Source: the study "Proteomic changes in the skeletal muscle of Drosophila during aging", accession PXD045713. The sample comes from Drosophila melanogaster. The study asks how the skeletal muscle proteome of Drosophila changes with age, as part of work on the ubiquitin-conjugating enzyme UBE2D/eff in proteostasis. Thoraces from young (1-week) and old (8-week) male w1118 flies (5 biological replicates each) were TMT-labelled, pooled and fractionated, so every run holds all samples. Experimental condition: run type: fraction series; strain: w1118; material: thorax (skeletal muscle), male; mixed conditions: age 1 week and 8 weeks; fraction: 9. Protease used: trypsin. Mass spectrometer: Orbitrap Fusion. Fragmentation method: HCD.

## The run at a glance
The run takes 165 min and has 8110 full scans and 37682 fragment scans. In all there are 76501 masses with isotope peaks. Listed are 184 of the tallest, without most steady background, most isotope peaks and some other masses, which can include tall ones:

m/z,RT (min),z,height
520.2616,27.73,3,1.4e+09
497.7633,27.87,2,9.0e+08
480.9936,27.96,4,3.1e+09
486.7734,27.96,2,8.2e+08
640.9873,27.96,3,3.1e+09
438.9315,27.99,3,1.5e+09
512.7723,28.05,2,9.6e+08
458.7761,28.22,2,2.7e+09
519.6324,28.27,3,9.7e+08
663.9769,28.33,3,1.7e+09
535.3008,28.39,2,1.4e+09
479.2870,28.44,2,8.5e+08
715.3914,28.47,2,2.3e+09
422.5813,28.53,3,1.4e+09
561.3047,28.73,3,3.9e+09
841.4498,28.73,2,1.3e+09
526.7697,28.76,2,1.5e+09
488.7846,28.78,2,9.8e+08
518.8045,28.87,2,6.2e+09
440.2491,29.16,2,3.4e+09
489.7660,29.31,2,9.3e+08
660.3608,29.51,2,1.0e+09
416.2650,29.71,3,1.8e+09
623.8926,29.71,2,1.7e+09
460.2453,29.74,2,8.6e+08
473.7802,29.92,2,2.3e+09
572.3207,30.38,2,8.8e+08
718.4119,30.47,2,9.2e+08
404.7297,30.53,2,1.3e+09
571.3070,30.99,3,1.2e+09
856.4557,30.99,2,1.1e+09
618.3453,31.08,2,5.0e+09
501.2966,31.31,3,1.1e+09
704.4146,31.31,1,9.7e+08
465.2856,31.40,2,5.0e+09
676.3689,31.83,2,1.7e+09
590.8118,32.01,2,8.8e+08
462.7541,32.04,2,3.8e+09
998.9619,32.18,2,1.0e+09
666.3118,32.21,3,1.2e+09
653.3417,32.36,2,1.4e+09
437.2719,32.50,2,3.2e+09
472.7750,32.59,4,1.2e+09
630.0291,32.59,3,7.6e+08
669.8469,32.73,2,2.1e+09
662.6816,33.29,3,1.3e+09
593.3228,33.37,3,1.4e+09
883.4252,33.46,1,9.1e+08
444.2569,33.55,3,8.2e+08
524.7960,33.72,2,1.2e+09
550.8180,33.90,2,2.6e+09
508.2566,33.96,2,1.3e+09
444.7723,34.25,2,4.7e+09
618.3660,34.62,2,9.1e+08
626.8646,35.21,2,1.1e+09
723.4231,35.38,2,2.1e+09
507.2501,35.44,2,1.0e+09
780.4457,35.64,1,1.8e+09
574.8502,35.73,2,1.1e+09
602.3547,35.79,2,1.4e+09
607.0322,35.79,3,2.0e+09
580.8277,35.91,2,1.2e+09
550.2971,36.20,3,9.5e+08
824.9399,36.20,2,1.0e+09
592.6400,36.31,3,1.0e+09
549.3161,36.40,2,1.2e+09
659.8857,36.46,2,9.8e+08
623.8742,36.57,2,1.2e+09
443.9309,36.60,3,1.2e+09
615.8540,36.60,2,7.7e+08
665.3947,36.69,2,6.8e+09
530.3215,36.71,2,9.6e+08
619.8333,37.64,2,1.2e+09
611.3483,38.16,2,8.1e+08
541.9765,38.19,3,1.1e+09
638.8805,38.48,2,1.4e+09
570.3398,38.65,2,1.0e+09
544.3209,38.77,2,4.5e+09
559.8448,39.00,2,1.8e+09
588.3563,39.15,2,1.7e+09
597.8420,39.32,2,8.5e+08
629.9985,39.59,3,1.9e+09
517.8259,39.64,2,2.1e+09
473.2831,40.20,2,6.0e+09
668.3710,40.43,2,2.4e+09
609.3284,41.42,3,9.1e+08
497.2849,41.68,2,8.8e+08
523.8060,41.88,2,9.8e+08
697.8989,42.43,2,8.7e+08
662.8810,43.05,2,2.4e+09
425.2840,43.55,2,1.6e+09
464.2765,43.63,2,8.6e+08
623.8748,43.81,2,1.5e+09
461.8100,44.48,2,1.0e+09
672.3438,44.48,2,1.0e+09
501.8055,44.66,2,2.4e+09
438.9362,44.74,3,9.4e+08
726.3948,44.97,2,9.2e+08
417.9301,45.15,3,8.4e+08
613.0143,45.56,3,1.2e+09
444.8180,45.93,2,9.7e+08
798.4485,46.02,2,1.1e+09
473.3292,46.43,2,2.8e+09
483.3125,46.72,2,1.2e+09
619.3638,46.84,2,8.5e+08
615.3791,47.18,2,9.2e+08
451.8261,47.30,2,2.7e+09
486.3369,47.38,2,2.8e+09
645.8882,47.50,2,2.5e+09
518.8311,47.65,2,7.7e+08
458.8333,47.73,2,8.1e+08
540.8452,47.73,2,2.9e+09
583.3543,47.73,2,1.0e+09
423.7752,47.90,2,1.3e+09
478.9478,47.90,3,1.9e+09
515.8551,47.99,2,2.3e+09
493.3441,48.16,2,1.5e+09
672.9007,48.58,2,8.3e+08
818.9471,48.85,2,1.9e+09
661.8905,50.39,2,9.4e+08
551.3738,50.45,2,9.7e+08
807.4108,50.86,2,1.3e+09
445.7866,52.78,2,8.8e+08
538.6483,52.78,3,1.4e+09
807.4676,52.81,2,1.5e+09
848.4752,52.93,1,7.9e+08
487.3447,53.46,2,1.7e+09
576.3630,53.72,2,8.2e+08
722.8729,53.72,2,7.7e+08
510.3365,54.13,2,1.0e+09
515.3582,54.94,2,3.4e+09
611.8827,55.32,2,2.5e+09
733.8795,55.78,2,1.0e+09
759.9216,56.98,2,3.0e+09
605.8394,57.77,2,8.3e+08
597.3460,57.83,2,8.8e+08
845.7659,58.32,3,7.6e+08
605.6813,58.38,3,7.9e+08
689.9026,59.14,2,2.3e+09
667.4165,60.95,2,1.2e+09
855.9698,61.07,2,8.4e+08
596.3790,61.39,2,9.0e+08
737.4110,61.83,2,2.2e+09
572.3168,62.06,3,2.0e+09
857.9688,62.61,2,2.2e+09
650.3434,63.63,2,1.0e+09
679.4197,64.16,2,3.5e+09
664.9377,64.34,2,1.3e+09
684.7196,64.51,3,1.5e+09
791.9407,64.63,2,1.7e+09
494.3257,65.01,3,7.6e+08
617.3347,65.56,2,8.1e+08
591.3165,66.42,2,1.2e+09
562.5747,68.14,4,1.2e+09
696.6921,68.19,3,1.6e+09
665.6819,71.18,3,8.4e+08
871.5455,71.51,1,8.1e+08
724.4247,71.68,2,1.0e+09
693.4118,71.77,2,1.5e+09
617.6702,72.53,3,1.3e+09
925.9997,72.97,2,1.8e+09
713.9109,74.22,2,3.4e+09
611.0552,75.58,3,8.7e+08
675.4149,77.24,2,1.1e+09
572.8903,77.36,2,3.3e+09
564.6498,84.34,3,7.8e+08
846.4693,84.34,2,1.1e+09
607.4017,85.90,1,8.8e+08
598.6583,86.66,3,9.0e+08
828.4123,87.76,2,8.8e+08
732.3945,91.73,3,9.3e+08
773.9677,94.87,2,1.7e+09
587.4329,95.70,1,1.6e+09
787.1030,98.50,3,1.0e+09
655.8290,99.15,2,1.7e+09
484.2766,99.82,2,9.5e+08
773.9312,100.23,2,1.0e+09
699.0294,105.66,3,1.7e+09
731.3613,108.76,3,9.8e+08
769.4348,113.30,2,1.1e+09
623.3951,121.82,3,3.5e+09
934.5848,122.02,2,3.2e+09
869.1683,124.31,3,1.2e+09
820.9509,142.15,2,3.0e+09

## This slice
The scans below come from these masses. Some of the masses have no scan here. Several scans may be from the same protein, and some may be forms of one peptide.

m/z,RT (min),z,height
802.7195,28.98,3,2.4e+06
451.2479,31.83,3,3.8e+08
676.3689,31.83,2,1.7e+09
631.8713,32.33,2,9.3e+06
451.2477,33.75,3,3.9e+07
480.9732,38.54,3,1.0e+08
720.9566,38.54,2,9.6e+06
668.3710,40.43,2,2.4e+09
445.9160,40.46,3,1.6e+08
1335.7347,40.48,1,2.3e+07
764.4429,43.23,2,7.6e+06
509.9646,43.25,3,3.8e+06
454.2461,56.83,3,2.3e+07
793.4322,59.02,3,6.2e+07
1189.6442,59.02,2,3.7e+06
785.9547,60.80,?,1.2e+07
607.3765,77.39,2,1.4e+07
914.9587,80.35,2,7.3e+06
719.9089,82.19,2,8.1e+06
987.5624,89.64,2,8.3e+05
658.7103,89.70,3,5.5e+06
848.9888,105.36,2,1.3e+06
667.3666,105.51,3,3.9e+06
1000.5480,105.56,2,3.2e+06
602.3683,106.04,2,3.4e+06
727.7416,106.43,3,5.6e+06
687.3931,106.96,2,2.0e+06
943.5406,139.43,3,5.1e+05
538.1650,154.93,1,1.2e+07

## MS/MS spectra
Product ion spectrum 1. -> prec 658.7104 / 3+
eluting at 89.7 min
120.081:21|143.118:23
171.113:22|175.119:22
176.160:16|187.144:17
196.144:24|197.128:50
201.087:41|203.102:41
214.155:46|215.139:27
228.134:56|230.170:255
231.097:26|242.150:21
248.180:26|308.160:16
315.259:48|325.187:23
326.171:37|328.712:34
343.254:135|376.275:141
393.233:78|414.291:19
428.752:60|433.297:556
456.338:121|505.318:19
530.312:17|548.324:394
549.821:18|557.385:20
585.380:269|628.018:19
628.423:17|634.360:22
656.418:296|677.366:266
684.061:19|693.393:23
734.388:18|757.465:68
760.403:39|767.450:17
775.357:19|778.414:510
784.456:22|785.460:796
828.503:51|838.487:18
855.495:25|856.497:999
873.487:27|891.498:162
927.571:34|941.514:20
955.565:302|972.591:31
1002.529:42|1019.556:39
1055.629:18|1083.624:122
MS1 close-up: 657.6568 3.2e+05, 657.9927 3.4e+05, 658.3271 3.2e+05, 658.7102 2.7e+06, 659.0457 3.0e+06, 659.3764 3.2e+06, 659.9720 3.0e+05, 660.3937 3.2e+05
Shortlist:
1. (+229.16)-IIEAEAVQITEDGK(+229.16) [0.99]
Protein: Activator 1 subunit 5 (RfC3, Q9VKW3)
Peaks accounted for:
internal AV-CO 143.118
internal AV 171.113
internal IT-CO 187.144
internal IT-H2O 197.128
internal EA 201.087
internal TE-CO 203.102
internal QI-CO 214.155
internal IT 215.139
internal VQ 228.134
cleaved tag 230.170
internal TE 231.097
internal QI 242.150
a1 315.259
b1 343.254
y1 376.275
y2 433.297
b2 456.338
y3-H2O 530.312
y3 548.324
a3 557.385
b3 585.380
a4 628.423
b4 656.418
y4 677.366
a5 757.465
y5-H2O 760.403
b5-H2O 767.450
y5 778.414
b5 785.460
a6 828.503
b6-H2O 838.487
b6 856.497
y6-H2O 873.487
y6 891.498
a7 927.571
b7 955.565
y7-NH3 1002.529
y7 1019.556
a8 1055.629
b8 1083.624

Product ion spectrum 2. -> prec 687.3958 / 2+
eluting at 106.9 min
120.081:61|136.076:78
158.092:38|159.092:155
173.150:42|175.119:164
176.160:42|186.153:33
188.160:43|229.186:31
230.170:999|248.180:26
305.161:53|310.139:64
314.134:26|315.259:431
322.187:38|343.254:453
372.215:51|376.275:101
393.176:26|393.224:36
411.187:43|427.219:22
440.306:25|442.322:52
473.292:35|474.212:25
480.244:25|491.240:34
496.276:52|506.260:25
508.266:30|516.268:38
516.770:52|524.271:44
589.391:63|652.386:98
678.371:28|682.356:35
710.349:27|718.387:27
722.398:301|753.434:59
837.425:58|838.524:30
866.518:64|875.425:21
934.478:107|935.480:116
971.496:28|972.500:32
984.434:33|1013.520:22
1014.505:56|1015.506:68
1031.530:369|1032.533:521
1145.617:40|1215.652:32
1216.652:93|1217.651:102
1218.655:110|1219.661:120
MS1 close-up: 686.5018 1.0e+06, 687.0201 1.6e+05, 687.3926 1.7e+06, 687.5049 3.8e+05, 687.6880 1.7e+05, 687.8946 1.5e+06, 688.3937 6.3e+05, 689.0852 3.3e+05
Shortlist:
1. (+229.16)-LPPDTLWFR [0.99]
Protein: Sodium/hydrogen exchanger (B5RIF8)
Peaks accounted for:
immonium F 120.081
y1-NH3 158.092
immonium W 159.092
y1 175.119
cleaved tag 230.170
y2-NH3 305.161
internal PPD 310.139
internal PDT 314.134
a1 315.259
y2 322.187
b1 343.254
internal PPDT 411.187
internal PDTL 427.219
b2 440.306
y3-NH3 491.240
y3 508.266
y8++ 516.268
internal PPDTL 524.271
b4 652.386
internal PPDTLW 710.349
y5 722.398
b5 753.434
y6 837.425
a6 838.524
b6 866.518
y7 934.478
y7 13C 935.480
y8-H2O 1013.520
y8-NH3 1014.505
y8-NH3 13C 1015.506
y8 1031.530

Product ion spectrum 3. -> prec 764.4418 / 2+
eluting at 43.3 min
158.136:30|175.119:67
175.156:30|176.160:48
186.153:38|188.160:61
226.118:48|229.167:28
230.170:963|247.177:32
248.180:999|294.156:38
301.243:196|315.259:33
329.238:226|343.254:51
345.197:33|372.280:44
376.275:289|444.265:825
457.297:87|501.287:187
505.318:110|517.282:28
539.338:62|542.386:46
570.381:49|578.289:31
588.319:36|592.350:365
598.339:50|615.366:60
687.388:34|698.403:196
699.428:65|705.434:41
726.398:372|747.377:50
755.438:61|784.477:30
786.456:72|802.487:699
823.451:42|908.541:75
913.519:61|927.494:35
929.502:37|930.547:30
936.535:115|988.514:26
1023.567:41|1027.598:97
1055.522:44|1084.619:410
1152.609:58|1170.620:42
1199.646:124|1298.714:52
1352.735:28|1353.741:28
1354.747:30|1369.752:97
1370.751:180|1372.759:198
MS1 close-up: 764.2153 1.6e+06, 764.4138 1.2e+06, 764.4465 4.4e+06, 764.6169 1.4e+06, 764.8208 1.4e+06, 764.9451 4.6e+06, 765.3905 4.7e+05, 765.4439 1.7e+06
Shortlist:
1. (+229.16)-VDGPQPISEK(+229.16) [0.99]
Protein: Phagocyte signaling-impaired protein (psidin, Q9VDQ7)
Peaks accounted for:
internal PQ 226.118
cleaved tag 230.170
a1 301.243
b1 329.238
y1 376.275
b2 444.265
b3 501.287
y2 505.318
y3 592.350
b4 598.339
a5 698.403
y4 705.434
b5 726.398
prec-H2O++ 755.438
y5-H2O 784.477
y5 802.487
b6 823.451
a7 908.541
y6-NH3 913.519
y6 930.547
b7 936.535
b8 1023.567
y7 1027.598
y8 1084.619
b9 1152.609
y9 1199.646
Likely co-fragmented peptide: (+229.16)-TGEAVVSDYK(+229.16) (2+, m/z 763.93): b3 517.282, y2 539.338, b4 588.319, b5 687.388, b6 786.456, b8 988.514

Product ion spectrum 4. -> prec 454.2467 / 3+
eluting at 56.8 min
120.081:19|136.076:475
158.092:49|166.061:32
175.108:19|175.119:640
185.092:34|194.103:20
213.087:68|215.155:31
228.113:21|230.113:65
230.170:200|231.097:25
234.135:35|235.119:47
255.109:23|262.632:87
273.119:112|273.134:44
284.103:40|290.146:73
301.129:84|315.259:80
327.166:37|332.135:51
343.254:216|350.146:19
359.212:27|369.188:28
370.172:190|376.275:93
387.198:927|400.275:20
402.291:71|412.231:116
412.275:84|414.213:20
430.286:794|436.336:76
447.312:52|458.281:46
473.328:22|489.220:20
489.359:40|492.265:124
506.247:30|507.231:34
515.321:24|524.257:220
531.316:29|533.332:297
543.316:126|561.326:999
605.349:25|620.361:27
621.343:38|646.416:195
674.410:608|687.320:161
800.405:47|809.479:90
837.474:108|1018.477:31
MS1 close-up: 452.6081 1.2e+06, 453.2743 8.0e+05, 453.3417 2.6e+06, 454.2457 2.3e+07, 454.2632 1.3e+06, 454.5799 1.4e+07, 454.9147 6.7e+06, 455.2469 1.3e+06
Shortlist:
1. (+229.16)-LSMLYHPDR [0.99]
Protein: LD38634p (anon-WO0118547.426, Q9VHW5)
Peaks accounted for:
immonium Y 136.076
y1-NH3 158.092
y1 175.119
internal PD-CO 185.092
y3++ 194.103
internal PD 213.087
cleaved tag 230.170
internal HP 235.119
y4++ 262.632
y2-NH3 273.119
internal YH-CO 273.134
y2 290.146
internal YH 301.129
a1 315.259
b1 343.254
internal HPD 350.146
y3-H2O 369.188
y3-NH3 370.172
y3 387.198
a2 402.291
b2-H2O 412.275
internal LYH 414.213
b2 430.286
y4-H2O 506.247
y4-NH3 507.231
y4 524.257
a3 533.332
b3-H2O 543.316
b3 561.326
a4 646.416
b4 674.410
y5 687.320
y6 800.405
a5 809.479
b5 837.474
y8 1018.477

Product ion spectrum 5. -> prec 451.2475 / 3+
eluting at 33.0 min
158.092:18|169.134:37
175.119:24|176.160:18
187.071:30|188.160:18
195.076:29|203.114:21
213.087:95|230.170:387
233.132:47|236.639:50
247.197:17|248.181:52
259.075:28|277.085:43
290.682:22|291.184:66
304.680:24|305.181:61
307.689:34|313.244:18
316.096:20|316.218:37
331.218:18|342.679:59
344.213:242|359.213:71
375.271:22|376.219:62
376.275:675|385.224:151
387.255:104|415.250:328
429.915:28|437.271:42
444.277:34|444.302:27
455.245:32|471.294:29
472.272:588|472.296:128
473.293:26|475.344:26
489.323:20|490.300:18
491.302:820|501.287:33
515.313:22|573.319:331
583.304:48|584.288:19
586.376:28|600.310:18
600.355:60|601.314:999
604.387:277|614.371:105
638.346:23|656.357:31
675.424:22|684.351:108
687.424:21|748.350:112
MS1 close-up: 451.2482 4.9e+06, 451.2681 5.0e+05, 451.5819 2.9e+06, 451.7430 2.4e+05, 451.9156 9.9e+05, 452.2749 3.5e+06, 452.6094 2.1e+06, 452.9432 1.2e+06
Shortlist:
1. (+229.16)-NAGEM(+15.99)IDK(+229.16) [0.99]
Protein: ATP synthase subunit gamma, mitochondrial (ATPsyngamma, O01666)
Peaks accounted for:
internal GE 187.071
cleaved tag 230.170
internal EM(+15.99)-H2O 259.075
internal EM(+15.99) 277.085
a1 316.218
b1 344.213
y4++ 376.219
y1 376.275
a2 387.255
b2 415.250
prec-CH4SO+++ 429.915
a3 444.277
b3-NH3 455.245
b3 472.272
y2-H2O 473.293
y2 491.302
a4 573.319
b4-H2O 583.304
b4-NH3 584.288
y3-H2O 586.376
b4 601.314
y3 604.387
b5-CH4SO 684.351
y4-CH4SO 687.424
b5 748.350

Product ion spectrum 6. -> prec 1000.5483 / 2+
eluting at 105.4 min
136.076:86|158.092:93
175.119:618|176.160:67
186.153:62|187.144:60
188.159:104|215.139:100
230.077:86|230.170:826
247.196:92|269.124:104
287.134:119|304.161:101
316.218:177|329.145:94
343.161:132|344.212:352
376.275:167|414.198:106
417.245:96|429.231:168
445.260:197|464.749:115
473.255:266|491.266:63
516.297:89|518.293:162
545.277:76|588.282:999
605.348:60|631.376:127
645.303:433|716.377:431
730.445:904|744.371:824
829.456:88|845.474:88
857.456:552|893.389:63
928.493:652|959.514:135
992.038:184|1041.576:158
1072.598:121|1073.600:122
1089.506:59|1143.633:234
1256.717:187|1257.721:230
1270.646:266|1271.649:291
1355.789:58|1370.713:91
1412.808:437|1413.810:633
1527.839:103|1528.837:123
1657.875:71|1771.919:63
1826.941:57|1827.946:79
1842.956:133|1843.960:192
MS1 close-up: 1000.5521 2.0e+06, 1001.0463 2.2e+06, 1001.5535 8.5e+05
Shortlist:
1. (+229.16)-NEDGVLAINDVITLER [0.99]
Protein: Ribosome-releasing factor 2, mitochondrial (mRRF2, Q9VCX4)
Peaks accounted for:
y1-NH3 158.092
y1 175.119
internal IT-CO 187.144
internal IT 215.139
internal ND 230.077
cleaved tag 230.170
y2-NH3 287.134
y2 304.161
a1 316.218
internal NDV 329.145
internal IND 343.161
b1 344.212
internal AIND 414.198
y3 417.245
internal DVIT 429.231
a2 445.260
b2 473.255
y4 518.293
b3 588.282
y5 631.376
b4 645.303
a5 716.377
y6 730.445
b5 744.371
a6 829.456
y7 845.474
b6 857.456
b7 928.493
y8 959.514
prec-NH3++ 992.038
b8 1041.576
y9 1072.598
y9 13C 1073.600
y10 1143.633
y11 1256.717
y11 13C 1257.721
b10 1270.646
b10 13C 1271.649
y12 1355.789
y13 1412.808
y13 13C 1413.810
y14 1527.839
y14 13C 1528.837

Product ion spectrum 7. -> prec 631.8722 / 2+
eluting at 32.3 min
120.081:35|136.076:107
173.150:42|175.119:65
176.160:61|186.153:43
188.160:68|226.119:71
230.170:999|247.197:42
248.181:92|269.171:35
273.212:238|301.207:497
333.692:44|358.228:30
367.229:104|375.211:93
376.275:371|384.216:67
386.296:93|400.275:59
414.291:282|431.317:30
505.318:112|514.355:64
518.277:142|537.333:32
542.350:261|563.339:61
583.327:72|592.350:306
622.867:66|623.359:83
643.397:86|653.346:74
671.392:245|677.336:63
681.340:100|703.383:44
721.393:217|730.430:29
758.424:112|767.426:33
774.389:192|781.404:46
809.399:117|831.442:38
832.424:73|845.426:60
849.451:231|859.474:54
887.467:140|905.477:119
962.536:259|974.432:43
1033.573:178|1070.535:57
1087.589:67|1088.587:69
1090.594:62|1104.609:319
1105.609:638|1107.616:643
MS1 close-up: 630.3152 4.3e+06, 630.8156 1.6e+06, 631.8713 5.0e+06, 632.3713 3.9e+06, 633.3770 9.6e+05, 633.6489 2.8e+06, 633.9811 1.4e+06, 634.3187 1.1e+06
Shortlist:
1. (+229.16)-ALQESEK(+229.16) [0.99]
Protein: Phagocyte signaling-impaired protein (psidin, Q9VDQ7)
Peaks accounted for:
cleaved tag 230.170
a1 273.212
b1 301.207
y1 376.275
a2 386.296
b2 414.291
y2 505.318
a3 514.355
b3 542.350
y3 592.350
prec-H2O++ 622.867
prec-NH3++ 623.359
a4 643.397
b4 671.392
y4-H2O 703.383
y4 721.393
a5 730.430
b5 758.424
y5-H2O 831.442
y5-NH3 832.424
y5 849.451
a6 859.474
b6 887.467
y6 962.536

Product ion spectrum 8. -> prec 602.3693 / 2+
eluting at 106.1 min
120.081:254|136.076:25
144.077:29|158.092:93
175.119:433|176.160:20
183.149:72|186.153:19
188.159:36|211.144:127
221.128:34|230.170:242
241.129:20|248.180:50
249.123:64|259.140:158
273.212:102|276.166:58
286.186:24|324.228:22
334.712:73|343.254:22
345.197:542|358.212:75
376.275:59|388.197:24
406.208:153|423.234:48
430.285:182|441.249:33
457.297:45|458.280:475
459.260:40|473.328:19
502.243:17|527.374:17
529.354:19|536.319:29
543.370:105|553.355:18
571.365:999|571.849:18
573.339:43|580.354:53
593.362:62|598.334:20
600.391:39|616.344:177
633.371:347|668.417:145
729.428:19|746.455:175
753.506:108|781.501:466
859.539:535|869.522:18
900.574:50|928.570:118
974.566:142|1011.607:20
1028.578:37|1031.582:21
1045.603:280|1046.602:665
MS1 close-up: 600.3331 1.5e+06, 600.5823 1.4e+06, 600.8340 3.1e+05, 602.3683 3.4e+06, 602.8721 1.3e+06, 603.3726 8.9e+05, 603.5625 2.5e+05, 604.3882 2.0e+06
Shortlist:
1. (+229.16)-DILPLFTR [0.99]
Protein: Queuine tRNA-ribosyltransferase accessory subunit 2 (CG3434, Q9VSZ6)
Peaks accounted for:
immonium F 120.081
y1-NH3 158.092
y1 175.119
internal LP-CO 183.149
internal LP 211.144
internal FT-CO 221.128
cleaved tag 230.170
internal FT 249.123
y2-NH3 259.140
y2 276.166
internal ILP 324.228
b1 345.197
internal PLF 358.212
y3-NH3 406.208
y3 423.234
a2 430.285
b2 458.280
internal PLFT 459.260
y4 536.319
a3 543.370
b3-H2O 553.355
b3 571.365
prec-H2O++ 593.362
y5-NH3 616.344
y5 633.371
b4 668.417
y6-NH3 729.428
y6 746.455
a5 753.506
b5 781.501
y7 859.539
a6 900.574
b6 928.570
b7-H2O 1011.607

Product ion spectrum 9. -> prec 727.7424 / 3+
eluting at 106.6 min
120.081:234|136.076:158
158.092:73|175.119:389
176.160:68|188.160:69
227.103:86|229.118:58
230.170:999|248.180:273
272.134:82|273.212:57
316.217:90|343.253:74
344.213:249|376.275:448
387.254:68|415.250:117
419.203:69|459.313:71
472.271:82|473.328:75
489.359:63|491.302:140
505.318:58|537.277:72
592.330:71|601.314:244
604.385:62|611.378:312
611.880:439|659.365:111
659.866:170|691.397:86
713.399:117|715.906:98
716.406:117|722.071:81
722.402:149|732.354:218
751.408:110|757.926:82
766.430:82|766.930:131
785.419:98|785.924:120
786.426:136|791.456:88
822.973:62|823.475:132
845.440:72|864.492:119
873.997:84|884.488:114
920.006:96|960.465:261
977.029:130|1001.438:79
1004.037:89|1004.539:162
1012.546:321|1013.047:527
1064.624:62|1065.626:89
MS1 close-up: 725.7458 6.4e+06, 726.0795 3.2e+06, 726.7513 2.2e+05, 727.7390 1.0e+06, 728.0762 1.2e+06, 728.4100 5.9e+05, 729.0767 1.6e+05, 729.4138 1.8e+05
Relative to scan 5, this peptide measures about 829.48 Da heavier. Recurring here: scan 5's b1, b2, b3 and b4.
Shortlist:
1. (+229.16)-NAGEMIDK(+229.16)LTLTFNR [0.99]
Protein: ATP synthase subunit gamma, mitochondrial (ATPsyngamma, O01666)
Peaks accounted for:
immonium F 120.081
y1-NH3 158.092
y1 175.119
cleaved tag 230.170
y2-NH3 272.134
a1 316.217
b1 344.213
a2 387.254
b2 415.250
y3-NH3 419.203
b3 472.271
y4 537.277
b4 601.314
y8++ 611.378
y8++ 13C 611.880
b8++ 659.365
b8++ 13C 659.866
b9++ 715.906
b9++ 13C 716.406
prec-NH3+++ 722.071
prec-NH3+++ 13C 722.402
b5 732.354
y6 751.408
b10++ 766.430
b10++ 13C 766.930
b11++ 822.973
b6 845.440
y7 864.492
b7 960.465

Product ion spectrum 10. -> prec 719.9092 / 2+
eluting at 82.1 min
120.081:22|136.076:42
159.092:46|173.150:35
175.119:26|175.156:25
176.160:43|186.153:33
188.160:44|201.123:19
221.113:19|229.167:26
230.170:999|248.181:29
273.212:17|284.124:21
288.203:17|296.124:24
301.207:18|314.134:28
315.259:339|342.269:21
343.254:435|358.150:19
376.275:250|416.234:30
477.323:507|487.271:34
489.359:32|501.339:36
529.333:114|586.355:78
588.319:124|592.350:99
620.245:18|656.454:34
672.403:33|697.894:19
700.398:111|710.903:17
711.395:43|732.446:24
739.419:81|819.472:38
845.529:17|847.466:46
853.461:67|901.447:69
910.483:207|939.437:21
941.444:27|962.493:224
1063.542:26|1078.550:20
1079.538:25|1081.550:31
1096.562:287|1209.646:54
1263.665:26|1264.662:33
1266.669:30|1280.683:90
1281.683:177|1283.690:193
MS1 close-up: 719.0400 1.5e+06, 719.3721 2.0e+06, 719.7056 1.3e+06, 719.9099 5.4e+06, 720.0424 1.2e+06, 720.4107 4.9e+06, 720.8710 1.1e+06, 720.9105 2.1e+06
Shortlist:
1. (+229.16)-IWGNFDTK(+229.16) [0.99]
Protein: Sodium/hydrogen exchanger (B5RIF8)
Peaks accounted for:
immonium F 120.081
immonium W 159.092
cleaved tag 230.170
a1 315.259
b1 343.254
internal WGN 358.150
y1 376.275
y2 477.323
a2 501.339
b2 529.333
b3 586.355
y3 592.350
a4 672.403
b4 700.398
prec-H2O++ 710.903
prec-NH3++ 711.395
y4 739.419
a5 819.472
b5 847.466
y5 853.461
y6 910.483
b6 962.493
b7 1063.542
y7-H2O 1078.550
y7-NH3 1079.538
y7 1096.562

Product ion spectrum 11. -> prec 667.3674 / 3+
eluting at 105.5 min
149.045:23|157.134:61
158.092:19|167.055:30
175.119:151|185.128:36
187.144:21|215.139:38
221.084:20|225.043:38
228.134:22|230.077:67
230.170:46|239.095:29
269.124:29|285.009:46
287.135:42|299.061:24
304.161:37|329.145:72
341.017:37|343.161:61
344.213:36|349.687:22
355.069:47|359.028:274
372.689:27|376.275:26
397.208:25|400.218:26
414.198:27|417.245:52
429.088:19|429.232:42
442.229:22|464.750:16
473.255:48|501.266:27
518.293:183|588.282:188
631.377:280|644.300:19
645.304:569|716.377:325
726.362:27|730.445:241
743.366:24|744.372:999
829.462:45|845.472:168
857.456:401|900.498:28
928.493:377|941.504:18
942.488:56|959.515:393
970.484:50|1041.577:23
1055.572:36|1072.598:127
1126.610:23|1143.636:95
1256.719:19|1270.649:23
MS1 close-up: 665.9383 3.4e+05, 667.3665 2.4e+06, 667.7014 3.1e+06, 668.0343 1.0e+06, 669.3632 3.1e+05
The same neutral mass as scan 6, in a different charge state and at about the same time. Recurring here: that scan's y4, y5, y6, y7, y8, y9, y10 and y11.
Shortlist:
1. (+229.16)-NEDGVLAINDVITLER [0.99]
Protein: Ribosome-releasing factor 2, mitochondrial (mRRF2, Q9VCX4)
Peaks accounted for:
internal LA-CO 157.134
y1-NH3 158.092
y1 175.119
internal LA 185.128
internal IT-CO 187.144
internal IT 215.139
internal IN 228.134
internal ND 230.077
cleaved tag 230.170
y2-NH3 287.135
y2 304.161
internal NDV 329.145
internal IND 343.161
b1 344.213
y3-NH3 400.218
internal AIND 414.198
y3 417.245
internal DVIT 429.232
internal INDV 442.229
b2 473.255
y4-NH3 501.266
y4 518.293
b3 588.282
y5 631.377
b4 645.304
a5 716.377
b5-H2O 726.362
y6 730.445
b5 744.372
a6 829.462
y7 845.472
b6 857.456
a7 900.498
b7 928.493
y8-H2O 941.504
y8-NH3 942.488
y8 959.515
b8 1041.577
y9-NH3 1055.572
y9 1072.598
y10-NH3 1126.610
y10 1143.636
y11 1256.719
b10 1270.649

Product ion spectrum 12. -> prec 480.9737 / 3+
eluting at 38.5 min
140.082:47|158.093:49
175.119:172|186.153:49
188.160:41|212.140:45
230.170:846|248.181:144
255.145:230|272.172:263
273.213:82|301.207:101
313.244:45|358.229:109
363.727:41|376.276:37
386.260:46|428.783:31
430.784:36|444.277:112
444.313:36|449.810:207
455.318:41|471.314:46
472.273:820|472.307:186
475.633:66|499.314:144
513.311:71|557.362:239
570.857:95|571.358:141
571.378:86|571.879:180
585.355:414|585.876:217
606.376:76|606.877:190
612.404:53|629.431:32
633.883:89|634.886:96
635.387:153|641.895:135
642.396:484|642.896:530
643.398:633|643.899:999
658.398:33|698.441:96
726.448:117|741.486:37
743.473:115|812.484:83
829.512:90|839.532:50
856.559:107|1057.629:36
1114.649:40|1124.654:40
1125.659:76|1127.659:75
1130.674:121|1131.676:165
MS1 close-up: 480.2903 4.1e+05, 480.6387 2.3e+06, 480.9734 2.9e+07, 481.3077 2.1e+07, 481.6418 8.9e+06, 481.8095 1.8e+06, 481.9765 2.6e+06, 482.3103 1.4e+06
Shortlist:
1. (+229.16)-AGNILNK(+229.16)PR [0.99]
Protein: Coronin (coro, A0A0B4KEJ7)
Peaks accounted for:
y1-NH3 158.093
y1 175.119
cleaved tag 230.170
y2-NH3 255.145
y2 272.172
a1 273.213
b1 301.207
b2 358.229
y4-NH3++ 363.727
y5++ 428.783
a3 444.277
b3 472.273
a4 557.362
y8++ 570.857
b4 585.355
y3-NH3 612.404
y3 629.431
b5 698.441
y4-NH3 726.448
y4 743.473
b6 812.484
y5-NH3 839.532
y5 856.559

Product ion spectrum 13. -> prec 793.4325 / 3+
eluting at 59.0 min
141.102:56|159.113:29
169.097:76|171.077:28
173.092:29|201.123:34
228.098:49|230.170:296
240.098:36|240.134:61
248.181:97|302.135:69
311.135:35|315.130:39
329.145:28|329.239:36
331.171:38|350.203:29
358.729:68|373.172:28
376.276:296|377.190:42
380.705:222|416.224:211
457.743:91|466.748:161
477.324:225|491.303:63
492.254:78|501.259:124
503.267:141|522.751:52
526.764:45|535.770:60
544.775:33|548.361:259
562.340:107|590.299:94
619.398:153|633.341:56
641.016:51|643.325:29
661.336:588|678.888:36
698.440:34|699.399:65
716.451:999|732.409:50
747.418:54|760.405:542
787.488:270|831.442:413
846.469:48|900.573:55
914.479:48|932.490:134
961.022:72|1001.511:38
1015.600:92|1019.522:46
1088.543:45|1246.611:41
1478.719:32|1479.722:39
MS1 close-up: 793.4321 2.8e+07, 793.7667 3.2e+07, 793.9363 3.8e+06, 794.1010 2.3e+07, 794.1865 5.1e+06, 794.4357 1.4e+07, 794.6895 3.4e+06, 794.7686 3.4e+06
Shortlist:
1. (+229.16)-SADSAVATSSASVDIAPAATK(+229.16) [0.99]
Protein: GH01724p (p47, Q7K3Z3)
Peaks accounted for:
internal AP-CO 141.102
internal AP 169.097
internal AT 173.092
cleaved tag 230.170
internal APA 240.134
internal SVD 302.135
y5++ 358.729
internal DSAV 373.172
y1 376.276
y2 477.324
b3 503.267
y3 548.361
b4 590.299
y4 619.398
a5 633.341
b5-H2O 643.325
b5 661.336
y5-H2O 698.440
y5 716.451
a6 732.409
b6 760.405
y6 787.488
b7 831.442
y7 900.573
b8-H2O 914.479
b8 932.490
b9-H2O 1001.511
y8 1015.600
b9 1019.522
b10-H2O 1088.543
b12-H2O 1246.611
b14 1478.719
b14 13C 1479.722

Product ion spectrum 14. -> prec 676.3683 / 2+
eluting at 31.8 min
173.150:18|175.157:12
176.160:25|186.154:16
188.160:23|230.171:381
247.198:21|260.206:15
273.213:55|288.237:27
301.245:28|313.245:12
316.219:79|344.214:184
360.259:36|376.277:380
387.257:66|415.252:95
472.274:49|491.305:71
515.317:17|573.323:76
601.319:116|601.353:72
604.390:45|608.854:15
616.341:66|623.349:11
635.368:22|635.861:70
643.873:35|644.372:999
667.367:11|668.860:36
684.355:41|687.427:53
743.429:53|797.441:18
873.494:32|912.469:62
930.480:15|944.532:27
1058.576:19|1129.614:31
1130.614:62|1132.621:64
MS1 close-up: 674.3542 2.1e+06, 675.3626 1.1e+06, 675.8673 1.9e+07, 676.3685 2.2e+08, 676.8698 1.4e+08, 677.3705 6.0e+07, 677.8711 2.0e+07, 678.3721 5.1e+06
The same neutral mass as scan 5, at another charge. The peaks in common include scan 5's b1, b2, b3, b4, y1, y2 and y3.
Shortlist:
1. (+229.16)-NAGEM(+15.99)IDK(+229.16) [0.99]
Protein: ATP synthase subunit gamma, mitochondrial (ATPsyngamma, O01666)
Peaks accounted for:
cleaved tag 230.171
a1 316.219
b1 344.214
y1 376.277
a2 387.257
b2 415.252
b3 472.274
y2 491.305
a4 573.323
b4 601.319
y3 604.390
prec-CH4SO++ 644.372
prec-H2O++ 667.367
b5-CH4SO 684.355
y4-CH4SO 687.427
b6-CH4SO 797.441
y6-CH4SO 873.494
b7-CH4SO 912.469
y7-CH4SO 944.532

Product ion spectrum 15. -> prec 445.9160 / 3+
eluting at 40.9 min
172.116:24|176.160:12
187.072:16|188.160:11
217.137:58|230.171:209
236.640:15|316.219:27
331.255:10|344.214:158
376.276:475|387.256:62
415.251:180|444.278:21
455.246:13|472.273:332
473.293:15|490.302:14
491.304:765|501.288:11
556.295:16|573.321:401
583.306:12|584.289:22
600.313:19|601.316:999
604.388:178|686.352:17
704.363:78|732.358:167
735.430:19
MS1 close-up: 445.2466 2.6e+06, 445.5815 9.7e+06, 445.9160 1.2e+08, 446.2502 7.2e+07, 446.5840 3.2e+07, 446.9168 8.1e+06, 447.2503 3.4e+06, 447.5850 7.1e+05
Compared with scan 5, the neutral mass is about 15.99 Da lighter. Recurring here: scan 5's b1, b2, b3, b4, y1, y2 and y3. Moved by the same mass: scan 5's b5 to 732.358.
Shortlist:
1. (+229.16)-NAGEMIDK(+229.16) [0.99]
Protein: ATP synthase subunit gamma, mitochondrial (ATPsyngamma, O01666)
Peaks accounted for:
internal GE 187.072
cleaved tag 230.171
a1 316.219
b1 344.214
y1 376.276
a2 387.256
b2 415.251
a3 444.278
b3-NH3 455.246
b3 472.273
y2-H2O 473.293
y2 491.304
a4 573.321
b4-H2O 583.306
b4-NH3 584.289
b4 601.316
y3 604.388
a5 704.363
b5 732.358
y4 735.430

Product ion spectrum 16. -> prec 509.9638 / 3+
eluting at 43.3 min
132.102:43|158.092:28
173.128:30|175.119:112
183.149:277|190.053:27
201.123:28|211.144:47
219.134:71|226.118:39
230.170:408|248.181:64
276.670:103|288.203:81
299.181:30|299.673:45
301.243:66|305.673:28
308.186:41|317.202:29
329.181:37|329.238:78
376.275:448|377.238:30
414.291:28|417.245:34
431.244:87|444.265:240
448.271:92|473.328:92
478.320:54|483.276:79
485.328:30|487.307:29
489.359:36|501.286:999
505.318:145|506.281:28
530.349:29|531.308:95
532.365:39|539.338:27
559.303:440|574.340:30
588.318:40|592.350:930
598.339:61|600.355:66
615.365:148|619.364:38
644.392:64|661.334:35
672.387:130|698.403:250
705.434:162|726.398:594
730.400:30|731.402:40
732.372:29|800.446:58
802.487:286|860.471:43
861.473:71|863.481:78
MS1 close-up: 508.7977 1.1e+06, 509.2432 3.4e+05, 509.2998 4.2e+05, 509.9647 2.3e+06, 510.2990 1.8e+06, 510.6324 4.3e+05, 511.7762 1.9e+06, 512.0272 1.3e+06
Same neutral mass as scan 3, at another charge and at about the same time. The peaks in common include scan 3's b3, b4, b5, y1, y2, y3, y4 and y5.
Shortlist:
1. (+229.16)-VDGPQPISEK(+229.16) [0.99]
Protein: Phagocyte signaling-impaired protein (psidin, Q9VDQ7)
Peaks accounted for:
internal IS-CO 173.128
internal PI-CO 183.149
internal IS 201.123
internal PI 211.144
internal PQ 226.118
cleaved tag 230.170
a1 301.243
b1 329.238
y1 376.275
b2 444.265
b3-H2O 483.276
y2-H2O 487.307
b3 501.286
y2 505.318
y3-H2O 574.340
y3 592.350
b4 598.339
a5 698.403
y4 705.434
b5 726.398
y5 802.487

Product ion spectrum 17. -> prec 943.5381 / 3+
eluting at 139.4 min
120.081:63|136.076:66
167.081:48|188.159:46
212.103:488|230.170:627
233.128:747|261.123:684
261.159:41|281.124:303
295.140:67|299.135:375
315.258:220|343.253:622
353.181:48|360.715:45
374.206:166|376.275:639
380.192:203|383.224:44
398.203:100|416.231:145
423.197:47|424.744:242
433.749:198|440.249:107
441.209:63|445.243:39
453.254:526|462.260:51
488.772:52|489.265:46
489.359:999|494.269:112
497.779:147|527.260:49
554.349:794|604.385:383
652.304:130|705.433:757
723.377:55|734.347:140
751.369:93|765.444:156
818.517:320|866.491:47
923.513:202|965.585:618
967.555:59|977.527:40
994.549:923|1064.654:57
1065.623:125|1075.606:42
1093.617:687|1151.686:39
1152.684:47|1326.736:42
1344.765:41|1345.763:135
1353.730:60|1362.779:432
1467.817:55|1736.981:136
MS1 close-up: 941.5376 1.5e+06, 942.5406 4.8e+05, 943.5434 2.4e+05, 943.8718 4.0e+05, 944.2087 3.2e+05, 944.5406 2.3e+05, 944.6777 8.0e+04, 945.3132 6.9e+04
Shortlist:
1. (+229.16)-IPNPNTGAVPYLPNSVFLTDLK(+229.16) [0.99]
Protein: Chaoptin (chp, P12024)
Peaks accounted for:
immonium F 120.081
immonium Y 136.076
internal PN 212.103
cleaved tag 230.170
internal PY-CO 233.128
internal PY 261.123
internal FL 261.159
internal PNS-H2O 281.124
internal PNS 299.135
a1 315.258
b1 343.253
internal PYL 374.206
y1 376.275
internal PNSV 398.203
internal PNPN 423.197
internal PNTGA 441.209
y2 489.359
b3 554.349
y3 604.385
y4 705.433
b5 765.444
y5 818.517
b6 866.491
b7 923.513
y6 965.585
b8-NH3 977.527
b8 994.549
y7 1064.654
a9 1065.623
b9-H2O 1075.606
b9 1093.617
y8 1151.686
y8 13C 1152.684
y10-H2O 1344.765
y10-NH3 1345.763
b11 1353.730
y10 1362.779

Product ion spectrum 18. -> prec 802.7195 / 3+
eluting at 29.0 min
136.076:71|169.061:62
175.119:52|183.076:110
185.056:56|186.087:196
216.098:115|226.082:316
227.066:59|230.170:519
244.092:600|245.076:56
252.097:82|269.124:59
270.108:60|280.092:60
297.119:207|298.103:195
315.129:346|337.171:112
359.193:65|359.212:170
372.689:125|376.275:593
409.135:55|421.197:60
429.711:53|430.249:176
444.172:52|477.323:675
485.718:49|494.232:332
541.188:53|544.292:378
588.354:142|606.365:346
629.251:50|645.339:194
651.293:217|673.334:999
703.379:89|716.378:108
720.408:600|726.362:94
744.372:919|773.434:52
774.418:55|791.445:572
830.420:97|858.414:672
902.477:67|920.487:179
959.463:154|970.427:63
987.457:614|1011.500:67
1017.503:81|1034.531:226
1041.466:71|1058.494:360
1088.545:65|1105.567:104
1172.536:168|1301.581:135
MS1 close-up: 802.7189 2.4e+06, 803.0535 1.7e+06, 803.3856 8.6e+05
Shortlist:
1. (+229.16)-EANEANEANEANEANETK(+229.16) [0.99]
Protein: GH15225p (Ulp1, Q9VWK5)
Peaks accounted for:
internal AN 186.087
internal NE-CO 216.098
internal NE-H2O 226.082
cleaved tag 230.170
internal NE 244.092
internal ANE-H2O 297.119
internal ANE 315.129
b1 359.212
y1 376.275
b2 430.249
internal EANE 444.172
y2 477.323
b3 544.292
y3-H2O 588.354
y3 606.365
a4 645.339
b4 673.334
y4-NH3 703.379
a5 716.378
y4 720.408
b5-H2O 726.362
b5 744.372
y5-H2O 773.434
y5-NH3 774.418
y5 791.445
a6 830.420
b6 858.414
y6-H2O 902.477
y6 920.487
a7 959.463
b7-NH3 970.427
b7 987.457
y7-NH3 1017.503
y7 1034.531
b8-NH3 1041.466
b8 1058.494
y8-NH3 1088.545
y8 1105.567
b9 1172.536
b10 1301.581

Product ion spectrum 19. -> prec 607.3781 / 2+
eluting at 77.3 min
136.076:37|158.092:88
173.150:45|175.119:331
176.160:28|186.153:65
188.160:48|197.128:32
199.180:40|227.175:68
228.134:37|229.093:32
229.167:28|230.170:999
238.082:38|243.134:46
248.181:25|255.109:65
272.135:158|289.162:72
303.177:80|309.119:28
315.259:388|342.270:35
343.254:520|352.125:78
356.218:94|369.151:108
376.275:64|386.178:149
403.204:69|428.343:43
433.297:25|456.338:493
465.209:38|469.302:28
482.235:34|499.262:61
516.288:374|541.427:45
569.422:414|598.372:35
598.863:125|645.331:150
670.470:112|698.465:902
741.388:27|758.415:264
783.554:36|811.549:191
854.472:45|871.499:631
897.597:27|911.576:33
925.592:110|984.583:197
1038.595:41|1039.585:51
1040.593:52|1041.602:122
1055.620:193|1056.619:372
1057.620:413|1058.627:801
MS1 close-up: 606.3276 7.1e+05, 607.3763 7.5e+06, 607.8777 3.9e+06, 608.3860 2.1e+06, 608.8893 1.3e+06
Shortlist:
1. (+229.16)-ILLEINNR [0.99]
Protein: Actin-related protein 2/3 complex subunit 2 (Arpc2, Q9VIM5)
Peaks accounted for:
y1-NH3 158.092
y1 175.119
internal LL-CO 199.180
internal LL 227.175
internal IN 228.134
internal NN 229.093
cleaved tag 230.170
internal LE 243.134
y2-NH3 272.135
y2 289.162
a1 315.259
b1 343.254
internal LLE 356.218
y3-NH3 386.178
y3 403.204
a2 428.343
b2 456.338
internal LLEI 469.302
y4-NH3 499.262
y4 516.288
a3 541.427
b3 569.422
prec-H2O++ 598.372
prec-NH3++ 598.863
y5 645.331
a4 670.470
b4 698.465
y6-NH3 741.388
y6 758.415
a5 783.554
b5 811.549
y7-NH3 854.472
y7 871.499
a6 897.597
b6 925.592

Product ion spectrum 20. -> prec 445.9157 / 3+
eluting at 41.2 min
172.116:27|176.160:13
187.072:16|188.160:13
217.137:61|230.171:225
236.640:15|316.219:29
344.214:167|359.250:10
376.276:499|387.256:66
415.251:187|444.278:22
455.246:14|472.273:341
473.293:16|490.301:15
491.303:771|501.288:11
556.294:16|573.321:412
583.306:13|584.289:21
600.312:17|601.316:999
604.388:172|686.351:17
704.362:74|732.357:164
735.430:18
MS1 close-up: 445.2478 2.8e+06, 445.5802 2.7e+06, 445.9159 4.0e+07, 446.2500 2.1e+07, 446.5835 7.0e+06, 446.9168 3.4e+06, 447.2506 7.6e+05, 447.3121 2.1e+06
Same precursor as scan 15 and at about the same time. Shared peaks include that scan's b2, b3, b4, b5, y1, y2, y3 and y4.
Shortlist:
1. (+229.16)-NAGEMIDK(+229.16) [0.99]
Protein: ATP synthase subunit gamma, mitochondrial (ATPsyngamma, O01666)
Peaks accounted for:
internal GE 187.072
cleaved tag 230.171
a1 316.219
b1 344.214
y1-NH3 359.250
y1 376.276
a2 387.256
b2 415.251
a3 444.278
b3-NH3 455.246
b3 472.273
y2-H2O 473.293
y2 491.303
a4 573.321
b4-H2O 583.306
b4-NH3 584.289
b4 601.316
y3 604.388
a5 704.362
b5 732.357
y4 735.430

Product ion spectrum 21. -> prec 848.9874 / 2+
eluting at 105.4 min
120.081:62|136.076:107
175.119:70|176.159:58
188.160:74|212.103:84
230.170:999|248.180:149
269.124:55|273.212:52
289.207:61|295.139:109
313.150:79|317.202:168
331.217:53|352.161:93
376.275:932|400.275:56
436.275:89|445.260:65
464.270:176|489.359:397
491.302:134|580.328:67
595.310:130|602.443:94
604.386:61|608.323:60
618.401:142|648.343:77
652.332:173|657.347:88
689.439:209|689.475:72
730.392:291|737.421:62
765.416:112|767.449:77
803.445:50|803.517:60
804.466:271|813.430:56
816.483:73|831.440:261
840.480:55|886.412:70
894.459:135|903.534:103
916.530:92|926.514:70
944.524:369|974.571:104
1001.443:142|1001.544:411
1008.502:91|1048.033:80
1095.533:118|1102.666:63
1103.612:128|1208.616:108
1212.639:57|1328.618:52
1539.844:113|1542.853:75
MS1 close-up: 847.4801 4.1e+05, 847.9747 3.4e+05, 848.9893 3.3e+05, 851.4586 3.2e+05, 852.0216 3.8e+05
Shortlist:
1. (+229.16)-SFMGLENSLIK(+229.16) [0.99]
Protein: Chaoptin (chp, P12024)
Peaks accounted for:
immonium F 120.081
cleaved tag 230.170
a1 289.207
b1 317.202
y1 376.275
a2 436.275
b2 464.270
y2 489.359
b3 595.310
y3 602.443
b4 652.332
y4 689.475
a5 737.421
b5 765.416
y5 803.517
prec-NH3++ 840.480
b6 894.459
b7 1008.502
b8 1095.533
y8 1102.666
b9 1208.616

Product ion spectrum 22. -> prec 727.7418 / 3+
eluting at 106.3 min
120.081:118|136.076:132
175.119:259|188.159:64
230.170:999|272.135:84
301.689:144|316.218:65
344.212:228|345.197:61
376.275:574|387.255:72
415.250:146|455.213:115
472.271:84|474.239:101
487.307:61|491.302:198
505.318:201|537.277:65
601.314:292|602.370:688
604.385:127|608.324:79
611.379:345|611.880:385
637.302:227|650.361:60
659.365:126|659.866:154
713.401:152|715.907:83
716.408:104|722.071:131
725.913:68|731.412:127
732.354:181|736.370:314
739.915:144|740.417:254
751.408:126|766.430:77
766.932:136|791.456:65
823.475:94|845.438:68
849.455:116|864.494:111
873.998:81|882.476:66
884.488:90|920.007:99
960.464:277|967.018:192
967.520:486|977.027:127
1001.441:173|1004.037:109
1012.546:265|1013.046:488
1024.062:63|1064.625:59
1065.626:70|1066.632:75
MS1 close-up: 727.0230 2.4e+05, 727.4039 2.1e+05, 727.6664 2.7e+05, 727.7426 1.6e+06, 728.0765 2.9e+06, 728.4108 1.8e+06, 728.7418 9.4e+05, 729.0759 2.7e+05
The same precursor as scan 9 and at about the same time. The peaks in common include that scan's b8++, b9++, b10++, y1, y4, y6, y7 and y8++.
Shortlist:
1. (+229.16)-NAGEMIDK(+229.16)LTLTFNR [0.99]
Protein: ATP synthase subunit gamma, mitochondrial (ATPsyngamma, O01666)
Peaks accounted for:
immonium F 120.081
y1 175.119
cleaved tag 230.170
y2-NH3 272.135
a1 316.218
b1 344.212
a2 387.255
b2 415.250
b3 472.271
y4 537.277
b4 601.314
y8-H2O++ 602.370
y8++ 611.379
y8++ 13C 611.880
y5 650.361
b8++ 659.365
b8++ 13C 659.866
b9++ 715.907
b9++ 13C 716.408
prec-NH3+++ 722.071
b5 732.354
y6 751.408
b10++ 766.430
b10++ 13C 766.932
b6 845.438
y7 864.494
b7 960.464

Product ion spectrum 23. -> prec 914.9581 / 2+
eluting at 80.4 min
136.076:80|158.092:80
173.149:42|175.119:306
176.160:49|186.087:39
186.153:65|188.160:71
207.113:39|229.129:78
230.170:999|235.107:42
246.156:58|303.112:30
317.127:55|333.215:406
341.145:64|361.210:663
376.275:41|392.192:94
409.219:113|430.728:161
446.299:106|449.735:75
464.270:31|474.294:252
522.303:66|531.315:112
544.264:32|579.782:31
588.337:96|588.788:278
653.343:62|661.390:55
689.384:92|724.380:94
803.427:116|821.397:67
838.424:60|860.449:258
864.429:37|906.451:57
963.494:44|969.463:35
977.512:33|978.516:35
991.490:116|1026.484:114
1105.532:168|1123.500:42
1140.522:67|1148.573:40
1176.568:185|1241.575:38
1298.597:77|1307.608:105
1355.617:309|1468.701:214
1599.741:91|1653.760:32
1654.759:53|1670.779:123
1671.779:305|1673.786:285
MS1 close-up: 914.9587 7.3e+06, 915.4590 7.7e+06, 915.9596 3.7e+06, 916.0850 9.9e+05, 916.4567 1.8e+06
Shortlist:
1. (+229.16)-MLGGTNGMNAMIYAR [0.99]
Protein: GH11762p (Dmel\CG9512, Q9VY05)
Peaks accounted for:
immonium Y 136.076
y1-NH3 158.092
y1 175.119
internal NA 186.087
internal YA-CO 207.113
y2-NH3 229.129
cleaved tag 230.170
internal YA 235.107
y2 246.156
internal NGM 303.112
internal MNA 317.127
a1 333.215
b1 361.210
y3-NH3 392.192
y3 409.219
a2 446.299
b2 474.294
y4 522.303
b3 531.315
b4 588.337
y5 653.343
a5 661.390
b5 689.384
y6 724.380
b6 803.427
y7-NH3 821.397
y7 838.424
b7 860.449
prec-NH3++ 906.451
a8 963.494
y8 969.463
b8 991.490
y9 1026.484
b9 1105.532
y10-NH3 1123.500
y10 1140.522
a10 1148.573
b10 1176.568
y11 1241.575
y12 1298.597
b11 1307.608
y13 1355.617
y14 1468.701

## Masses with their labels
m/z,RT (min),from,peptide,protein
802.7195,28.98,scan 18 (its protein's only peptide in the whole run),(+229.16)-EANEANEANEANEANETK(+229.16),Ulp1 (rests on one peptide)
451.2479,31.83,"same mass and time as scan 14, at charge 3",(+229.16)-NAGEM(+15.99)IDK(+229.16),ATPsyngamma
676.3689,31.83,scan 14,(+229.16)-NAGEM(+15.99)IDK(+229.16),ATPsyngamma
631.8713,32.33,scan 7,(+229.16)-ALQESEK(+229.16),psidin
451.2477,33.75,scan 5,(+229.16)-NAGEM(+15.99)IDK(+229.16),ATPsyngamma
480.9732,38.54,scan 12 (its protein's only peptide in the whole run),(+229.16)-AGNILNK(+229.16)PR,coro (rests on one peptide)
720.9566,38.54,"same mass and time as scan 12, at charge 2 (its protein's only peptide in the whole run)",(+229.16)-AGNILNK(+229.16)PR,coro (rests on one peptide)
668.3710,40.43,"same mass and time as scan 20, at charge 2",(+229.16)-NAGEMIDK(+229.16),ATPsyngamma
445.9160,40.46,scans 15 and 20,(+229.16)-NAGEMIDK(+229.16),ATPsyngamma
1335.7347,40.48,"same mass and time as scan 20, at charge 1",(+229.16)-NAGEMIDK(+229.16),ATPsyngamma
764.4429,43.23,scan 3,(+229.16)-VDGPQPISEK(+229.16),psidin
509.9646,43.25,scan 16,(+229.16)-VDGPQPISEK(+229.16),psidin
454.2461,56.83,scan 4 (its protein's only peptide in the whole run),(+229.16)-LSMLYHPDR,LD38634p (Q9VHW5) (rests on one peptide)
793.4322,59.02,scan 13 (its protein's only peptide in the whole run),(+229.16)-SADSAVATSSASVDIAPAATK(+229.16),p47 (rests on one peptide)
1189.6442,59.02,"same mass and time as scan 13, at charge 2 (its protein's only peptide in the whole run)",(+229.16)-SADSAVATSSASVDIAPAATK(+229.16),p47 (rests on one peptide)
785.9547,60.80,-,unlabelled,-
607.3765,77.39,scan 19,(+229.16)-ILLEINNR,Arpc2
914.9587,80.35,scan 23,(+229.16)-MLGGTNGMNAMIYAR,GH11762p (Q9VY05)
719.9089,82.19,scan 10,(+229.16)-IWGNFDTK(+229.16),Sodium/hydrogen exchanger (B5RIF8)
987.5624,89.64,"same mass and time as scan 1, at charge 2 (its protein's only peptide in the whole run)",(+229.16)-IIEAEAVQITEDGK(+229.16),RfC3 (rests on one peptide)
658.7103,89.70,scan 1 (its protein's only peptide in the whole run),(+229.16)-IIEAEAVQITEDGK(+229.16),RfC3 (rests on one peptide)
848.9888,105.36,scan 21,(+229.16)-SFMGLENSLIK(+229.16),chp
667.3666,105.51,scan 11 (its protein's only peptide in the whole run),(+229.16)-NEDGVLAINDVITLER,mRRF2 (rests on one peptide)
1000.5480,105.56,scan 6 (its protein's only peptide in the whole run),(+229.16)-NEDGVLAINDVITLER,mRRF2 (rests on one peptide)
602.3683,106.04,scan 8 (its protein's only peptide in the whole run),(+229.16)-DILPLFTR,CG3434 (rests on one peptide)
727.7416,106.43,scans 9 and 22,(+229.16)-NAGEMIDK(+229.16)LTLTFNR,ATPsyngamma
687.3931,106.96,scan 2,(+229.16)-LPPDTLWFR,Sodium/hydrogen exchanger (B5RIF8)
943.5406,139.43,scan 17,(+229.16)-IPNPNTGAVPYLPNSVFLTDLK(+229.16),chp
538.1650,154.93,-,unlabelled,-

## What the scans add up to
- Scans 2 and 10: 2 peptides of Sodium/hydrogen exchanger (B5RIF8). These scans cover residues 148-156 and 643-650 of its 751 residues.
- Scans 3, 7 and 16: 2 peptides of Phagocyte signaling-impaired protein (psidin, Q9VDQ7). These scans cover residues 31-37 and 854-863 of its 948 residues.
- Scans 5, 9, 14, 15, 20 and 22: 2 peptides of ATP synthase subunit gamma, mitochondrial (ATPsyngamma, O01666). These scans cover residues 262-276 of its 297 residues.
- Scans 17 and 21: 2 peptides of Chaoptin (chp, P12024). These scans cover residues 921-931 and 1186-1207 of its 1315 residues.